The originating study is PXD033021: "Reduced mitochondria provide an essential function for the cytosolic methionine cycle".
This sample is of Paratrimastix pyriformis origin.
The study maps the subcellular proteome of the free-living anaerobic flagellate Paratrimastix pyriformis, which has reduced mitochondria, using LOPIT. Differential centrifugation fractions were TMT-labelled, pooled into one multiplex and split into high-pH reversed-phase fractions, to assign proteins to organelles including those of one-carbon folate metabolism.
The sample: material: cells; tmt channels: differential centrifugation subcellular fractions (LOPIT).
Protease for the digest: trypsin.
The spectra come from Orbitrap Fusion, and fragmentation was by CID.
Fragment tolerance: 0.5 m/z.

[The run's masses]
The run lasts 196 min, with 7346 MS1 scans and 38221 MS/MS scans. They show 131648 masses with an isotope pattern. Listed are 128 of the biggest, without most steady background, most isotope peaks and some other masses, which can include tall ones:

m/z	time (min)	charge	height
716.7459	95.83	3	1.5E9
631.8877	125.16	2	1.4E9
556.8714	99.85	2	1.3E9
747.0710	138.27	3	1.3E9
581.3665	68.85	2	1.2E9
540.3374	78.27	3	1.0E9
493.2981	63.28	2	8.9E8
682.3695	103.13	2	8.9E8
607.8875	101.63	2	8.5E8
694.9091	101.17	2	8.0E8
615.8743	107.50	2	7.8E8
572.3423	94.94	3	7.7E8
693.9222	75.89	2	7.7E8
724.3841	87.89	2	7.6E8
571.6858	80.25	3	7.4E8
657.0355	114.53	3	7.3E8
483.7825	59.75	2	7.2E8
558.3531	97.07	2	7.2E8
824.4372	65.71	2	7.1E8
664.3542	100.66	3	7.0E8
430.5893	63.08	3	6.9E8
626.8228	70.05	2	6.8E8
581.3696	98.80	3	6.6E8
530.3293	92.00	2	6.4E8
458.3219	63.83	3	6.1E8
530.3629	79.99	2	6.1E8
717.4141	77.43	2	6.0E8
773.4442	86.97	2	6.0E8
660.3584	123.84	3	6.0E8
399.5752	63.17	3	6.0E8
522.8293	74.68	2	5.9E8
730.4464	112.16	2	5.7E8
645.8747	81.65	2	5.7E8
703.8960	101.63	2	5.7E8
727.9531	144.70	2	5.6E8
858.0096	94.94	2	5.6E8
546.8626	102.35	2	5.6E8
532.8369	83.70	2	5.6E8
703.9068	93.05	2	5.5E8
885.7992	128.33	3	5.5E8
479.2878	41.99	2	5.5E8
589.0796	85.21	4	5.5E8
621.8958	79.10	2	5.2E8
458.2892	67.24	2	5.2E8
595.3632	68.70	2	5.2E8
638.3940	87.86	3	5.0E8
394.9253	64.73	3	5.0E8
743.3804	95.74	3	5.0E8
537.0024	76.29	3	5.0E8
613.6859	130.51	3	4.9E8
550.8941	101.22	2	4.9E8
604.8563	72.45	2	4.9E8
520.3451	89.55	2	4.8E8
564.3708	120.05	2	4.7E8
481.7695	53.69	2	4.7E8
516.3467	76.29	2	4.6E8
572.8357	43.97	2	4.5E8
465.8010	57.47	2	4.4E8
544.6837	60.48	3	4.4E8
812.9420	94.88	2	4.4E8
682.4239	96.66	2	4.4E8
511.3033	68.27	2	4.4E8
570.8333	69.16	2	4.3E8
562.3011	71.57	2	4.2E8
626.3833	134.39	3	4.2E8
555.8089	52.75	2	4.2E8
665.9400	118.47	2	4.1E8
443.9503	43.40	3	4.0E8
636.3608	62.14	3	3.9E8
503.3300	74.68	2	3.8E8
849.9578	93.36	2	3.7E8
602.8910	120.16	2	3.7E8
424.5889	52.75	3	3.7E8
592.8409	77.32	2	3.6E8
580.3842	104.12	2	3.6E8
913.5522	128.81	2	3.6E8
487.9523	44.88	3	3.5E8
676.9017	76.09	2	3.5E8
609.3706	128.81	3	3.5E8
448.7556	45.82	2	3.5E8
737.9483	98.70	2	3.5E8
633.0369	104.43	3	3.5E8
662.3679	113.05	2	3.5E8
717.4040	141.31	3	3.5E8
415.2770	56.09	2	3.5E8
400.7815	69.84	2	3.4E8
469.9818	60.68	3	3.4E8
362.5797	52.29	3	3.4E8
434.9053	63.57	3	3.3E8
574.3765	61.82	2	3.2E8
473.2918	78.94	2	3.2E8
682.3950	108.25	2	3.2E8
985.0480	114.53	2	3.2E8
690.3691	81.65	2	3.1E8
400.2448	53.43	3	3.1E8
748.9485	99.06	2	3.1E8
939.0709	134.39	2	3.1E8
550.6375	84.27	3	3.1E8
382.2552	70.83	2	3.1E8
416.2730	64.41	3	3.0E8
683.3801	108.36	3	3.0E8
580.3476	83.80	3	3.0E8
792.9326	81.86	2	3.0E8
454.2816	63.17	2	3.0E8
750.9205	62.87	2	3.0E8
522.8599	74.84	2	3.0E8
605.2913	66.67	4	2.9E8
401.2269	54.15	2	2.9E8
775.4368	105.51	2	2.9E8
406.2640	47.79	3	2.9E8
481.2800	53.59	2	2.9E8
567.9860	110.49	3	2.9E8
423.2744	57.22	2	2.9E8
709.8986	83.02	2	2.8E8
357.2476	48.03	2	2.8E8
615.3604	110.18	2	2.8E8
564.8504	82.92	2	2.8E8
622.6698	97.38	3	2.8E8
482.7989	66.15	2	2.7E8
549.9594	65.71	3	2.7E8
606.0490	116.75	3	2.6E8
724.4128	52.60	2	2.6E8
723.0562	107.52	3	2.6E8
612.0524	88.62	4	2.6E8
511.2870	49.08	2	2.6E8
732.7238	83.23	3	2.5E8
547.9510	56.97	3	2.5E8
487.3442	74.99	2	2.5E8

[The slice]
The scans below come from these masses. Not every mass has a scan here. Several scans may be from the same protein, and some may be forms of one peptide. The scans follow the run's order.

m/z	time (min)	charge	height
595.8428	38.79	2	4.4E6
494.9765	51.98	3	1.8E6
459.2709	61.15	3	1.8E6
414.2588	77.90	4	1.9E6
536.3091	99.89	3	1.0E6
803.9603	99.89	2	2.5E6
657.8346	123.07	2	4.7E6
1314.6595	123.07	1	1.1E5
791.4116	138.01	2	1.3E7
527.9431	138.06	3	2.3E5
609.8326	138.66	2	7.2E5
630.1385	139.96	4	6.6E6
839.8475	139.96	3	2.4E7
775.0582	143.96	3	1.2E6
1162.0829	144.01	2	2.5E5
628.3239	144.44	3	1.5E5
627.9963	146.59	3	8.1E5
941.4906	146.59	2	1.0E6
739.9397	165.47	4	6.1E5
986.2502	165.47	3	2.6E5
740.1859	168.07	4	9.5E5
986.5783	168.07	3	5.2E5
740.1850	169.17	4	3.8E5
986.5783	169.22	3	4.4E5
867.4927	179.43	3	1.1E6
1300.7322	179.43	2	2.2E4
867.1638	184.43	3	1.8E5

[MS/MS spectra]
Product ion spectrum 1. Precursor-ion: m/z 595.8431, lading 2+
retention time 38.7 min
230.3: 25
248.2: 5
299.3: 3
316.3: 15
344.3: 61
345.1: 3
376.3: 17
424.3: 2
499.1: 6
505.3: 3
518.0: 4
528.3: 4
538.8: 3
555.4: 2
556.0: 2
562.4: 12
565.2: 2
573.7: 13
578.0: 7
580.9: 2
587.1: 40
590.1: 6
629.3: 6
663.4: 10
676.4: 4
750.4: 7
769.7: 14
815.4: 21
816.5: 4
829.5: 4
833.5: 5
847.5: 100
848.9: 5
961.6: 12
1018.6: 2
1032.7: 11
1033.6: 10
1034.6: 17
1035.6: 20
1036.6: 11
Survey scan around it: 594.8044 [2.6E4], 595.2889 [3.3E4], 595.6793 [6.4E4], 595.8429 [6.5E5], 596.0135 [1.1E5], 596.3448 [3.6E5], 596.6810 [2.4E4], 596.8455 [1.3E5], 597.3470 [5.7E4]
Proposed peptide: [TMT6plex]-NPSTGEK[TMT6plex]
Reliability: 0.99
Protein: Pyruvate, phosphate dikinase (PPDK, A0SNX6)
Fragment annotation:
316.3: a1
344.3: b1
376.3: y1
424.3: b2-NH3
505.3: y2
528.3: b3
562.4: y3
587.1: precursor-H2O(2+)
629.3: b4
663.4: y4
750.4: y5
815.4: b6
816.5: b6+i
829.5: y6-H2O
847.5: y6

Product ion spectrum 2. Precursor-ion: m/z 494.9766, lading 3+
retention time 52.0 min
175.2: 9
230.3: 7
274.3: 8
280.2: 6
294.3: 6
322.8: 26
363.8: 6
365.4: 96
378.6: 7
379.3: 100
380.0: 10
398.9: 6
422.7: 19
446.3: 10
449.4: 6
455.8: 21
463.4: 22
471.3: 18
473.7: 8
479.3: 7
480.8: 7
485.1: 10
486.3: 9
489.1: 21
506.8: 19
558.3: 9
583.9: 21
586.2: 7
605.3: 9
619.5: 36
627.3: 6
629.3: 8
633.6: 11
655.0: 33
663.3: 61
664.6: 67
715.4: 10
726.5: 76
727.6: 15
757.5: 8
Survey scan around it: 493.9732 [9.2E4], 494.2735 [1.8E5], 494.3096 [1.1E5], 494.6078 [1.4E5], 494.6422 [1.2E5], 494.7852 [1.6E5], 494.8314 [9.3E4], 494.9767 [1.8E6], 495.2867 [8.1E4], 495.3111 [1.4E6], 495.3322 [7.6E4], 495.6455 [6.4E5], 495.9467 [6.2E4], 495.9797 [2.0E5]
Proposed peptide: [TMT6plex]-K[TMT6plex]GLPASPGAAR
Reliability: 0.99
Protein: Pyruvate, phosphate dikinase (PPDK, A0SNX6)
Fragment annotation:
175.2: y1
294.3: b1(2+)
322.8: b2(2+)
363.8: y8(2+)
379.3: b3(2+)
463.4: b5(2+)
471.3: y5
489.1: precursor-H2O(3+)
506.8: b6(2+)
558.3: y6
583.9: b8(2+)
619.5: b9(2+)
629.3: y7
655.0: b10(2+)
726.5: y8
727.6: y8+i
757.5: b3

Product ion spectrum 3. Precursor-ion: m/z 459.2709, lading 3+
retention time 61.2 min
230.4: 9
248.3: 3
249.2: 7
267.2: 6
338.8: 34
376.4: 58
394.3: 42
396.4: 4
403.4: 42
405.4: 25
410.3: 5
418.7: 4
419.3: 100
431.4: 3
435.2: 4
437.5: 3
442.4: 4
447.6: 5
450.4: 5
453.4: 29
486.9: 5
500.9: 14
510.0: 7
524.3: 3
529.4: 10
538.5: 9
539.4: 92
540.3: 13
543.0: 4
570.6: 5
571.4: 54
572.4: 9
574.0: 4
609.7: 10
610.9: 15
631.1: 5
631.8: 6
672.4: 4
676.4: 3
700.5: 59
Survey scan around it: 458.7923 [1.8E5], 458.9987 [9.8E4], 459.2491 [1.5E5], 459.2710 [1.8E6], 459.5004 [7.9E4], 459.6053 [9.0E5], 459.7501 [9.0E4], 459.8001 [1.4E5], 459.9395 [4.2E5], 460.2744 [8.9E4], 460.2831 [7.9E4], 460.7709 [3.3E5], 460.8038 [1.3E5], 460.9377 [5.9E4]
Proposed peptide: [TMT6plex]-VLEEHYK[TMT6plex]
Reliability: 0.99
Protein: Pyruvate, phosphate dikinase (PPDK, A0SNX6)
Fragment annotation:
338.8: y3(2+)
376.4: y1
403.4: y4(2+)
419.3: b5(2+)
442.4: b2
453.4: precursor-H2O(3+)
500.9: b6(2+)
524.3: y6(2+)
539.4: y2
540.3: y2+i
571.4: b3
572.4: b3+i
676.4: y3
700.5: b4

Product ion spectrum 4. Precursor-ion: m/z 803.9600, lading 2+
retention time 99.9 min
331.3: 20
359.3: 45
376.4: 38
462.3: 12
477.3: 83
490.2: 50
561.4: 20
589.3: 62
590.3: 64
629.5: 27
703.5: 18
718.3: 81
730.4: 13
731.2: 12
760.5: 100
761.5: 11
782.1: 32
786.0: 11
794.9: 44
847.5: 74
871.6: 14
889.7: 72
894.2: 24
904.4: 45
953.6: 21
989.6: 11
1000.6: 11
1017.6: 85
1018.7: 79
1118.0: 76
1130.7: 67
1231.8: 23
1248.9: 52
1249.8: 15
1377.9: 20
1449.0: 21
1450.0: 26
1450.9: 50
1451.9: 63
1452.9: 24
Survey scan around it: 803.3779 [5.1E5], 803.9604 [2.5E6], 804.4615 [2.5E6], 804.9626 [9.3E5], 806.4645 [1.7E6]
Proposed peptide: [TMT6plex]-EMVEEGLITK[TMT6plex]
Reliability: 0.99
Protein: Pyruvate, phosphate dikinase (PPDK, A0SNX6)
Fragment annotation:
331.3: a1
359.3: b1
376.4: y1
462.3: a2
477.3: y2
490.2: b2
561.4: a3
589.3: b3
590.3: y3
703.5: y4
718.3: b4
760.5: y5
761.5: y5+i
794.9: precursor-H2O(2+)
847.5: b5
871.6: y6-H2O
889.7: y6
904.4: b6
989.6: a7
1000.6: y7-H2O or b7-NH3
1017.6: b7
1118.0: y8
1130.7: b8
1231.8: b9
1248.9: y9
1249.8: y9+i

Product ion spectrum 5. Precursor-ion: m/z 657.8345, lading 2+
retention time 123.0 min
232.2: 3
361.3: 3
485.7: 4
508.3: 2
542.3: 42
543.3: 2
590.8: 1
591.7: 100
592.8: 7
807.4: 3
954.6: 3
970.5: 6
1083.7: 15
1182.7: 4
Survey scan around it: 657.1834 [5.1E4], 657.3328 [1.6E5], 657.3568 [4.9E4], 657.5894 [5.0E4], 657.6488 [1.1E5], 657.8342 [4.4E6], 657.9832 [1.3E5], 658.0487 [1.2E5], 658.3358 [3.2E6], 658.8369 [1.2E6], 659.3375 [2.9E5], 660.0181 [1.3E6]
Proposed peptide: [TMT6plex]-MPYGEYLVN
Reliability: 0.90
Protein: Pyruvate, phosphate dikinase (PPDK, A0SNX6)
Fragment annotation:
232.2: y2
361.3: b1
508.3: y4
807.4: b5
954.6: y8
970.5: b6
1083.7: b7
1182.7: b8

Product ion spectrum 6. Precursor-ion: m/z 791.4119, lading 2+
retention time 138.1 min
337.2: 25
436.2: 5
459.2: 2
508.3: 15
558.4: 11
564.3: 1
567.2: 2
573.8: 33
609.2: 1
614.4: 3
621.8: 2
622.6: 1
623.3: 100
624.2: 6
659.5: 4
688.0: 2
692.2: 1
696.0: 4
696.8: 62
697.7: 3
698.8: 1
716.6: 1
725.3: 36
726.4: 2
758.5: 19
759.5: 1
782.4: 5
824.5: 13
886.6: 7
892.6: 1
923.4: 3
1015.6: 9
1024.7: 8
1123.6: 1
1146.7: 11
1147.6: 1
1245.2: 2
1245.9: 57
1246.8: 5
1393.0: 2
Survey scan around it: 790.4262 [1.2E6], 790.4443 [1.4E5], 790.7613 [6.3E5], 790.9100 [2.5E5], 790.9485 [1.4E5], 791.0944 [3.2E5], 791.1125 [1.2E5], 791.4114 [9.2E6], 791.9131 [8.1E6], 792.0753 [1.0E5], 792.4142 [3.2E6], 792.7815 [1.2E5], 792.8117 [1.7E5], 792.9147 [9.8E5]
Proposed peptide: [TMT6plex]-GTAVTVQEMVFGN
Reliability: 0.99
Protein: Pyruvate, phosphate dikinase (PPDK, A0SNX6)
Fragment annotation:
337.2: y3
436.2: y4
558.4: b4
567.2: y5
659.5: b5
758.5: b6
759.5: b6+i
782.4: precursor-H2O(2+)
824.5: y7
886.6: b7
923.4: y8
1015.6: b8
1024.7: y9
1146.7: b9
1147.6: b9+i
1245.9: b10
1246.8: b10+i

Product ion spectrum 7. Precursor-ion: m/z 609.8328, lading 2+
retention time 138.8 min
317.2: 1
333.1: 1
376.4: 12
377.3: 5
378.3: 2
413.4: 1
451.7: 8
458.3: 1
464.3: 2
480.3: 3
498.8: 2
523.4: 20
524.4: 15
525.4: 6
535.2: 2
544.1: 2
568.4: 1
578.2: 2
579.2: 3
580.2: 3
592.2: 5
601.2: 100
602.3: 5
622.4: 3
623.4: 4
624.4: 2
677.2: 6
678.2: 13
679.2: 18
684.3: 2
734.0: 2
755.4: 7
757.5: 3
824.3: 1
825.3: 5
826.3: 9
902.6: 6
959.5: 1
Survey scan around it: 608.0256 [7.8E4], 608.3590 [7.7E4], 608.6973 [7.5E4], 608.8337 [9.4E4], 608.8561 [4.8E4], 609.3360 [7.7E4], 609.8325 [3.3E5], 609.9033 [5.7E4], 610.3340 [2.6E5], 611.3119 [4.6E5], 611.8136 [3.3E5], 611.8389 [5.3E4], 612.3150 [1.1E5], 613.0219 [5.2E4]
Proposed peptide: [TMT6plex]-DLPEAFGQL
Reliability: 0.85
Next best: anything else, probability 0.15
Protein: Pyruvate, phosphate dikinase (PPDK, A0SNX6)
Fragment annotation:
464.3: y4
601.2: precursor-H2O(2+)
684.3: b4
755.4: b5
902.6: b6
959.5: b7

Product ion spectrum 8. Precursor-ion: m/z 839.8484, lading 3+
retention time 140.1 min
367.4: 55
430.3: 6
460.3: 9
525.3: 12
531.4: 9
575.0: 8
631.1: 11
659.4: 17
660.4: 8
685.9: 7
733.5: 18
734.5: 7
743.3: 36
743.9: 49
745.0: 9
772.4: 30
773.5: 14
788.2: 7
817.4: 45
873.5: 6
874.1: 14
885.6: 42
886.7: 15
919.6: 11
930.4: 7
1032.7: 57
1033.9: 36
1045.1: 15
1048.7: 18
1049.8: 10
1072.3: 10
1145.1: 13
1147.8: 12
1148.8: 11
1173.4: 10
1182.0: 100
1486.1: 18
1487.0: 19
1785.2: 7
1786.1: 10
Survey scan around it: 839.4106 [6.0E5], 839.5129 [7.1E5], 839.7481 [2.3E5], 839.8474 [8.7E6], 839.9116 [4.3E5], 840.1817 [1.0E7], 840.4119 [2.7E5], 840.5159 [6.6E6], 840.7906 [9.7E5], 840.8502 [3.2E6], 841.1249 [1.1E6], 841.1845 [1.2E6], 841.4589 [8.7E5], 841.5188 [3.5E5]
Proposed peptide: [TMT6plex]-SLTQLLFPQLVEADK[TMT6plex]K[TMT6plex]
Reliability: 0.99
Protein: Pyruvate, phosphate dikinase (PPDK, A0SNX6)
Fragment annotation:
367.4: y2(2+)
430.3: b2
460.3: y4(2+)
525.3: y5(2+)
531.4: b3
631.1: y7(2+)
659.4: b4
660.4: b4+i
733.5: y2
743.9: y9(2+)
772.4: b5
773.5: b5+i
817.4: y10(2+)
873.5: y11(2+)
885.6: b6
886.7: b6+i
919.6: y4
930.4: y12(2+)
1032.7: b7
1033.9: b7+i
1045.1: y14(2+)
1048.7: y5
1049.8: y5+i
1147.8: y6
1486.1: y9
1487.0: y9+i
1785.2: b14

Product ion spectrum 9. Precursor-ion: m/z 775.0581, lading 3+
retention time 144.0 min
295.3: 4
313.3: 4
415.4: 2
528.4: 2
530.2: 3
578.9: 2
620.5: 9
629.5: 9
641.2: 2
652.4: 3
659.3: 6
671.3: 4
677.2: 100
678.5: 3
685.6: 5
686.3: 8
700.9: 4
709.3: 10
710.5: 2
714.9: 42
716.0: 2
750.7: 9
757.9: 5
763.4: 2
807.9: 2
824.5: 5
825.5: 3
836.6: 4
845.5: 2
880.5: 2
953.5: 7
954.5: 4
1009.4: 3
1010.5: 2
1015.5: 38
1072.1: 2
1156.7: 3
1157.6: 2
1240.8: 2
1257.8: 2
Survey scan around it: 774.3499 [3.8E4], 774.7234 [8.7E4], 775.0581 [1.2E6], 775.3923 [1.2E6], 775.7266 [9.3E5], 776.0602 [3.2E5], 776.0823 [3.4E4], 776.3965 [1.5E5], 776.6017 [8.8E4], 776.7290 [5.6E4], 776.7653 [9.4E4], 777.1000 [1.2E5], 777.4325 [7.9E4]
Proposed peptide: [TMT6plex]-EMQDFEFTIEDGK[TMT6plex]LY
Reliability: 0.99
Protein: Pyruvate, phosphate dikinase (PPDK, A0SNX6)
Fragment annotation:
295.3: y2
578.9: b7(2+)
620.5: b8-H2O(2+)
629.5: b8(2+)
652.4: y3
677.2: b9-H2O(2+)
709.3: y4
750.7: b10(2+)
824.5: y5
825.5: y5+i
836.6: b12(2+)
880.5: b5
953.5: y6
954.5: y6+i
1009.4: b6
1010.5: b6+i
1015.5: b13(2+)
1156.7: b7
1157.6: b7+i
1257.8: b8

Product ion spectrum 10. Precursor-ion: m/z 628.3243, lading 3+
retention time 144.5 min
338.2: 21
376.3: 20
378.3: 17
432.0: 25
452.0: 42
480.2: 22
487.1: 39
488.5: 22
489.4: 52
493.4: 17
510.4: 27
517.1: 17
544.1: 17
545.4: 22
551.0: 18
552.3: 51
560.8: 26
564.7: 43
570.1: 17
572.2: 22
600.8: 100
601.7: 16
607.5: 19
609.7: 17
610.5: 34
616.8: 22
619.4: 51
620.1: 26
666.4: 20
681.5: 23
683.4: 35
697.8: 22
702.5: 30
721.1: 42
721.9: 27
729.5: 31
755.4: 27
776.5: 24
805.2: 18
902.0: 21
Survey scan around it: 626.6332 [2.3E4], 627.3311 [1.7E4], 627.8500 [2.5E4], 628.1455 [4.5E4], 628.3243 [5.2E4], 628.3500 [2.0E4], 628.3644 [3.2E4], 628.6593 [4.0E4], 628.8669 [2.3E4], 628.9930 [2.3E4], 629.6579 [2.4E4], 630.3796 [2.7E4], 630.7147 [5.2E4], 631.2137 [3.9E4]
Proposed peptide: [TMT6plex]-DLPEAFGQLMN[Deamidated]VYR
Reliability: 0.85
Next best: anything else, probability 0.15
Protein: Pyruvate, phosphate dikinase (PPDK, A0SNX6)
Fragment annotation:
338.2: y2
480.2: b7(2+)
552.3: y4
564.7: y9(2+)
683.4: y5
755.4: b5

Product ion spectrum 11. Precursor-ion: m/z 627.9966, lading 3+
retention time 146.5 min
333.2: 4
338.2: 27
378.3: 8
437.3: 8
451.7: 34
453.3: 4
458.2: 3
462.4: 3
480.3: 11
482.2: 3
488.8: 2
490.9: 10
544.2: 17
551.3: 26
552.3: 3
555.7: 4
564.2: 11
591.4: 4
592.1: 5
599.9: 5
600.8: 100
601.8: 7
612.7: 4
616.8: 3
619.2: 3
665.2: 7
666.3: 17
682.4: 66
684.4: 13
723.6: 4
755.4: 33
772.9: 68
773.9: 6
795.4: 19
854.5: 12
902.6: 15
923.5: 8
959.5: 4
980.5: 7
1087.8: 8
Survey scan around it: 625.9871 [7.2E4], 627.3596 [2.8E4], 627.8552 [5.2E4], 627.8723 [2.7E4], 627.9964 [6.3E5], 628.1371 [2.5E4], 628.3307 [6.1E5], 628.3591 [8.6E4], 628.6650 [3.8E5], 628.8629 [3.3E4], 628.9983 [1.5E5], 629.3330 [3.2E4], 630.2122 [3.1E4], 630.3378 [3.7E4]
Against scan 10, the neutral mass is about 0.98 Da lighter. Recurring here: that scan's b5, b7(2+), y2 and y9(2+).
Proposed peptide: [TMT6plex]-DLPEAFGQLMNVYR
Reliability: 0.99
Protein: Pyruvate, phosphate dikinase (PPDK, A0SNX6)
Fragment annotation:
338.2: y2
437.3: y3
451.7: b6(2+)
462.4: y7(2+)
480.3: b7(2+)
490.9: y8(2+)
544.2: b8(2+)
551.3: y4
552.3: y4+i
564.2: y9(2+)
599.9: y10(2+)
600.8: b9(2+)
666.3: b10(2+) or b4-H2O
682.4: y5
684.4: b4
723.6: b11(2+)
755.4: b5
772.9: b12(2+)
795.4: y6
854.5: b13(2+)
902.6: b6
923.5: y7
959.5: b7
980.5: y8

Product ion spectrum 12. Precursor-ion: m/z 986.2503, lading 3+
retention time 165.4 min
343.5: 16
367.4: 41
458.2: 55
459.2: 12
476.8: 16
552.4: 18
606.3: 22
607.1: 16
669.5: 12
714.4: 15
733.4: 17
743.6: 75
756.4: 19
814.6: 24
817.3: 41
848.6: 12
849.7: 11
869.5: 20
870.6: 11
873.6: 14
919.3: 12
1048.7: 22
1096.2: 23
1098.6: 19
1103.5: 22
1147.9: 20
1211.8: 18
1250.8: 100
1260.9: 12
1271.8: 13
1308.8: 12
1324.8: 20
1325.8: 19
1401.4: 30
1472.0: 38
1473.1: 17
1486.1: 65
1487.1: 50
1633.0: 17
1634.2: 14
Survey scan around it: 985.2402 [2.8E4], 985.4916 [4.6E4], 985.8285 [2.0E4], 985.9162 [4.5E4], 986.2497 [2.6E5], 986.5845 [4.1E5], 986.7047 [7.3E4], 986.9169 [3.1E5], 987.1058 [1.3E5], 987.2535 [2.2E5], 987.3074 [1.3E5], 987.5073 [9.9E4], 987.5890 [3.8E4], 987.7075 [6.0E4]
Relative to scan 8, the neutral mass is about 439.21 Da heavier. Recurring here: that scan's y2, y2(2+), y5, y6, y9, y9(2+), y10(2+) and y11(2+). Shifted by that mass: scan 8's b2 to 869.5 (b6 here), b4 to 1098.6 (b8 here), b5 to 1211.8 (b9 here), b6 to 1324.8 (b10 here), b7 to 1472.0 (b11 here).
Proposed peptide: [TMT6plex]-IDPNSLTQLLFPQLVEADK[TMT6plex]K[TMT6plex]
Reliability: 0.99
Protein: Pyruvate, phosphate dikinase (PPDK, A0SNX6)
Fragment annotation:
343.5: b1
367.4: y2(2+)
458.2: b2
459.2: b2+i
669.5: b4
733.4: y2
743.6: y9(2+)
756.4: b5
817.3: y10(2+)
848.6: y3
869.5: b6
870.6: b6+i
873.6: y11(2+)
1048.7: y5
1098.6: b8
1147.9: y6
1211.8: b9
1260.9: y7
1324.8: b10
1325.8: b10+i
1472.0: b11
1473.1: b11+i
1486.1: y9
1487.1: y9+i
1633.0: y10
1634.2: y10+i

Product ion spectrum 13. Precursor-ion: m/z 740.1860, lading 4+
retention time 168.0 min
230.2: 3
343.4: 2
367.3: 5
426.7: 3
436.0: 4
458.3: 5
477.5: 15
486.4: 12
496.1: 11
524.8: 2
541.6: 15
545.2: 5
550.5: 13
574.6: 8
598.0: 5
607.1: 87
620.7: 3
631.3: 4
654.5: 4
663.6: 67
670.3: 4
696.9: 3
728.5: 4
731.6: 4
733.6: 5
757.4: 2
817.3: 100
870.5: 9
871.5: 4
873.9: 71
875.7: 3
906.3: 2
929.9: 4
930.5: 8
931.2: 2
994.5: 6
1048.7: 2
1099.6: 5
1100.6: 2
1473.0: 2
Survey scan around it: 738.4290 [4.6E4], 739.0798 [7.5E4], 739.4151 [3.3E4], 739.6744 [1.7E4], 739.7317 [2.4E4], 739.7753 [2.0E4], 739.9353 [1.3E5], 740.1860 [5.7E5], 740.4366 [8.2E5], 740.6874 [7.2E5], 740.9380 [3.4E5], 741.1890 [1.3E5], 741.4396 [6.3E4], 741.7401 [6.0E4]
Relative to scan 12, the neutral mass is about 0.99 Da heavier. The peaks in common include that scan's b1, b2, y2, y2(2+), y5, y10(2+) and y11(2+).
Proposed peptide: [TMT6plex]-IDPN[Deamidated]SLTQLLFPQLVEADK[TMT6plex]K[TMT6plex]
Reliability: 0.95
Protein: Pyruvate, phosphate dikinase (PPDK, A0SNX6)
Fragment annotation:
343.4: b1
367.3: y2(2+)
458.3: b2
477.5: b7-H2O(2+)
486.4: b7(2+)
524.8: y5(2+)
541.6: b8-H2O(2+)
545.2: y10(3+)
550.5: b8(2+)
574.6: y6(2+)
607.1: b9(2+)
620.7: y12(3+)
654.5: b10-H2O(2+)
663.6: b10(2+)
670.3: b4
696.9: y14(3+)
733.6: y2
757.4: b5
817.3: y10(2+)
870.5: b6
871.5: b6+i
873.9: y11(2+)
906.3: b14(2+)
994.5: y13(2+)
1048.7: y5
1099.6: b8
1100.6: b8+i
1473.0: b11

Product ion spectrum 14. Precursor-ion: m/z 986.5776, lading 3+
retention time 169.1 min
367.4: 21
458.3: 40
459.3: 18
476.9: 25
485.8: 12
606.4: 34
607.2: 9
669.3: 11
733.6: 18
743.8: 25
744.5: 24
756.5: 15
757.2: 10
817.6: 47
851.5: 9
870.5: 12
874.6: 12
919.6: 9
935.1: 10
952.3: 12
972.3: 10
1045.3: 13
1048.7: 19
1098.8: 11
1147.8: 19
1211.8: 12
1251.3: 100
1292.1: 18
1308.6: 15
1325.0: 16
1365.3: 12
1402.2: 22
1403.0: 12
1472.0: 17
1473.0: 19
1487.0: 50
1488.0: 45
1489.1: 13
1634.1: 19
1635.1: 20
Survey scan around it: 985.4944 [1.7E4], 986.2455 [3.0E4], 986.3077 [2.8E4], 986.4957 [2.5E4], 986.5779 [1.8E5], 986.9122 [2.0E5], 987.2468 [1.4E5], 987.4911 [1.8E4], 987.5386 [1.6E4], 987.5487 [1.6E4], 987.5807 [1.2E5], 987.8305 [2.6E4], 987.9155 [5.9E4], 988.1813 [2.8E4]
Same neutral mass as scan 13, in a different charge state. A modification may sit on another residue here, which would move the fragments between the two sites. Shared peaks include that scan's b2, y2, y2(2+), y5 and y10(2+).
Proposed peptide: [TMT6plex]-IDPNSLTQLLFPQ[Deamidated]LVEADK[TMT6plex]K[TMT6plex]
Reliability: 0.95
Protein: Pyruvate, phosphate dikinase (PPDK, A0SNX6)
Fragment annotation:
367.4: y2(2+)
458.3: b2
606.4: b9(2+)
669.3: b4
733.6: y2
756.5: b5
817.6: y10(2+)
851.5: b6-H2O
919.6: y4
1045.3: y14(2+)
1048.7: y5
1098.8: b8
1147.8: y6
1211.8: b9
1292.1: b19(2+)
1308.6: y19(2+)
1325.0: b10
1472.0: b11
1473.0: b11+i
1487.0: y9
1488.0: y9+i
1634.1: y10
1635.1: y10+i

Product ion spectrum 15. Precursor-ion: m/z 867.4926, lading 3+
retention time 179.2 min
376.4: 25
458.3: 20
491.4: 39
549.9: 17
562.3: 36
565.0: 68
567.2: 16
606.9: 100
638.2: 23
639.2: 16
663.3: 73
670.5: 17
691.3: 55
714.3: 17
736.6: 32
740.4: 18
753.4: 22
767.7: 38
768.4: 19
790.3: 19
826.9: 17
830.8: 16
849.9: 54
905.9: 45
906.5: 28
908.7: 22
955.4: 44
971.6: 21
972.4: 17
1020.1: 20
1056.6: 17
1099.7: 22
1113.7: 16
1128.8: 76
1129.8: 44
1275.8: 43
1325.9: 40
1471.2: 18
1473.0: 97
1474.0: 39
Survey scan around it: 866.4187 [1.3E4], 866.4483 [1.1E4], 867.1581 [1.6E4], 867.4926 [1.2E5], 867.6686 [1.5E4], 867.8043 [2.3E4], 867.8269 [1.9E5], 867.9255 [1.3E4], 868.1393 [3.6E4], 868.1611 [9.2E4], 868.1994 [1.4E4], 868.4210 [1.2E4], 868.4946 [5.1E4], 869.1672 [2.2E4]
Compared with scan 14, this peptide measures about 357.25 Da lighter. The peaks in common include scan 14's b2. Moved by the same mass: that scan's y2 to 376.4 (y1 here), y4 to 562.3 (y3 here), y5 to 691.3 (y4 here).
Proposed peptide: [TMT6plex]-IDPN[Deamidated]SLTQLLFPQLVEADK[TMT6plex]
Reliability: 0.95
Protein: Pyruvate, phosphate dikinase (PPDK, A0SNX6)
Fragment annotation:
376.4: y1
458.3: b2
491.4: y2
562.3: y3
565.0: y8(2+)
606.9: b9(2+)
638.2: y9(2+)
663.3: b10(2+)
670.5: b4
691.3: y4
740.4: b5-NH3
849.9: b13(2+)
905.9: b14(2+)
955.4: b15(2+)
971.6: b7
1020.1: b16(2+)
1099.7: b8
1128.8: y8
1275.8: y9
1325.9: b10
1473.0: b11
1474.0: b11+i

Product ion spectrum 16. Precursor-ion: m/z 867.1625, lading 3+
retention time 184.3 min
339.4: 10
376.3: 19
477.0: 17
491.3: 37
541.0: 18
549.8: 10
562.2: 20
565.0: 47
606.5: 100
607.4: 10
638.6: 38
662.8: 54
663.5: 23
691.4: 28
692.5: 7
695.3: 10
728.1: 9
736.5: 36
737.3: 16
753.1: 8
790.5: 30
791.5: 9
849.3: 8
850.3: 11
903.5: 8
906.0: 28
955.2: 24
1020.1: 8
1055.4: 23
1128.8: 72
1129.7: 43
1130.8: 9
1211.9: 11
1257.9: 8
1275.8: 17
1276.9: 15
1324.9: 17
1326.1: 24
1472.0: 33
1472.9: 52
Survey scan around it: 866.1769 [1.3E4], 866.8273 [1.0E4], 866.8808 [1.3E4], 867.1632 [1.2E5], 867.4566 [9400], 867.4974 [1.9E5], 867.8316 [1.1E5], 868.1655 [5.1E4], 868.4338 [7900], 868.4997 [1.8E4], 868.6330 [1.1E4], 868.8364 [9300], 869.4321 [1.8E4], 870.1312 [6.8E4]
Against scan 15, the neutral mass is about 0.99 Da lighter. Recurring here: scan 15's b15(2+), y1, y2, y4, y8, y8(2+), y9 and y9(2+).
Proposed peptide: [TMT6plex]-IDPNSLTQLLFPQLVEADK[TMT6plex]
Reliability: 0.99
Protein: Pyruvate, phosphate dikinase (PPDK, A0SNX6)
Fragment annotation:
376.3: y1
491.3: y2
565.0: y8(2+)
606.5: b9(2+)
638.6: y9(2+)
662.8: b10(2+)
691.4: y4
692.5: y4+i
695.3: y10(2+)
736.5: b11(2+)
790.5: y5
791.5: y5+i
849.3: b13(2+)
903.5: y6
955.2: b15(2+)
1055.4: b17(2+)
1128.8: y8
1129.7: y8+i
1257.9: y9-H2O
1275.8: y9
1276.9: y9+i
1324.9: b10
1472.0: b11

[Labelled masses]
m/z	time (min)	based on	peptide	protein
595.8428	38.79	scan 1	[TMT6plex]-NPSTGEK[TMT6plex]	PPDK
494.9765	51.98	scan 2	[TMT6plex]-K[TMT6plex]GLPASPGAAR	PPDK
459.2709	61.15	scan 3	[TMT6plex]-VLEEHYK[TMT6plex]	PPDK
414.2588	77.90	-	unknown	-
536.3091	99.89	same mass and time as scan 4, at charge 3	[TMT6plex]-EMVEEGLITK[TMT6plex]	PPDK
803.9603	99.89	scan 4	[TMT6plex]-EMVEEGLITK[TMT6plex]	PPDK
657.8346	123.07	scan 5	[TMT6plex]-MPYGEYLVN	PPDK
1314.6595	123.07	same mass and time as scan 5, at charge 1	[TMT6plex]-MPYGEYLVN	PPDK
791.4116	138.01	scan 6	[TMT6plex]-GTAVTVQEMVFGN	PPDK
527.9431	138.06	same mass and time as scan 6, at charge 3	[TMT6plex]-GTAVTVQEMVFGN	PPDK
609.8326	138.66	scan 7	[TMT6plex]-DLPEAFGQL	PPDK
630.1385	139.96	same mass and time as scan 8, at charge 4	[TMT6plex]-SLTQLLFPQLVEADK[TMT6plex]K[TMT6plex]	PPDK
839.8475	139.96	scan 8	[TMT6plex]-SLTQLLFPQLVEADK[TMT6plex]K[TMT6plex]	PPDK
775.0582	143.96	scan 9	[TMT6plex]-EMQDFEFTIEDGK[TMT6plex]LY	PPDK
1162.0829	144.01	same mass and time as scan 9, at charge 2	[TMT6plex]-EMQDFEFTIEDGK[TMT6plex]LY	PPDK
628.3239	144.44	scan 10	[TMT6plex]-DLPEAFGQLMN[Deamidated]VYR	PPDK
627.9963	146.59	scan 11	[TMT6plex]-DLPEAFGQLMNVYR	PPDK
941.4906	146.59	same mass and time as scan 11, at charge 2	[TMT6plex]-DLPEAFGQLMNVYR	PPDK
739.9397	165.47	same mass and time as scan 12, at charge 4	[TMT6plex]-IDPNSLTQLLFPQLVEADK[TMT6plex]K[TMT6plex]	PPDK
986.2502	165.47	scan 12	[TMT6plex]-IDPNSLTQLLFPQLVEADK[TMT6plex]K[TMT6plex]	PPDK
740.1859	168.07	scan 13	[TMT6plex]-IDPN[Deamidated]SLTQLLFPQLVEADK[TMT6plex]K[TMT6plex]	PPDK
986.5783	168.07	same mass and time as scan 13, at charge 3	[TMT6plex]-IDPN[Deamidated]SLTQLLFPQLVEADK[TMT6plex]K[TMT6plex]	PPDK
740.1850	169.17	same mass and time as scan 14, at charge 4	[TMT6plex]-IDPNSLTQLLFPQ[Deamidated]LVEADK[TMT6plex]K[TMT6plex]	PPDK
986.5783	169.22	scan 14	[TMT6plex]-IDPNSLTQLLFPQ[Deamidated]LVEADK[TMT6plex]K[TMT6plex]	PPDK
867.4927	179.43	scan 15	[TMT6plex]-IDPN[Deamidated]SLTQLLFPQLVEADK[TMT6plex]	PPDK
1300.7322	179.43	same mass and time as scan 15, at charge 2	[TMT6plex]-IDPN[Deamidated]SLTQLLFPQLVEADK[TMT6plex]	PPDK
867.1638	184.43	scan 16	[TMT6plex]-IDPNSLTQLLFPQLVEADK[TMT6plex]	PPDK

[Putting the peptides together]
- Scans 1, 2, 3, 4, 5, 6, 7, 8, 9, 10, 11, 12, 13, 14, 15 and 16: 12 peptides of Pyruvate, phosphate dikinase (PPDK, A0SNX6). These scans cover residues 228-240, 254-269, 291-326, 346-355, 362-381 and 388-398 of its 878 residues.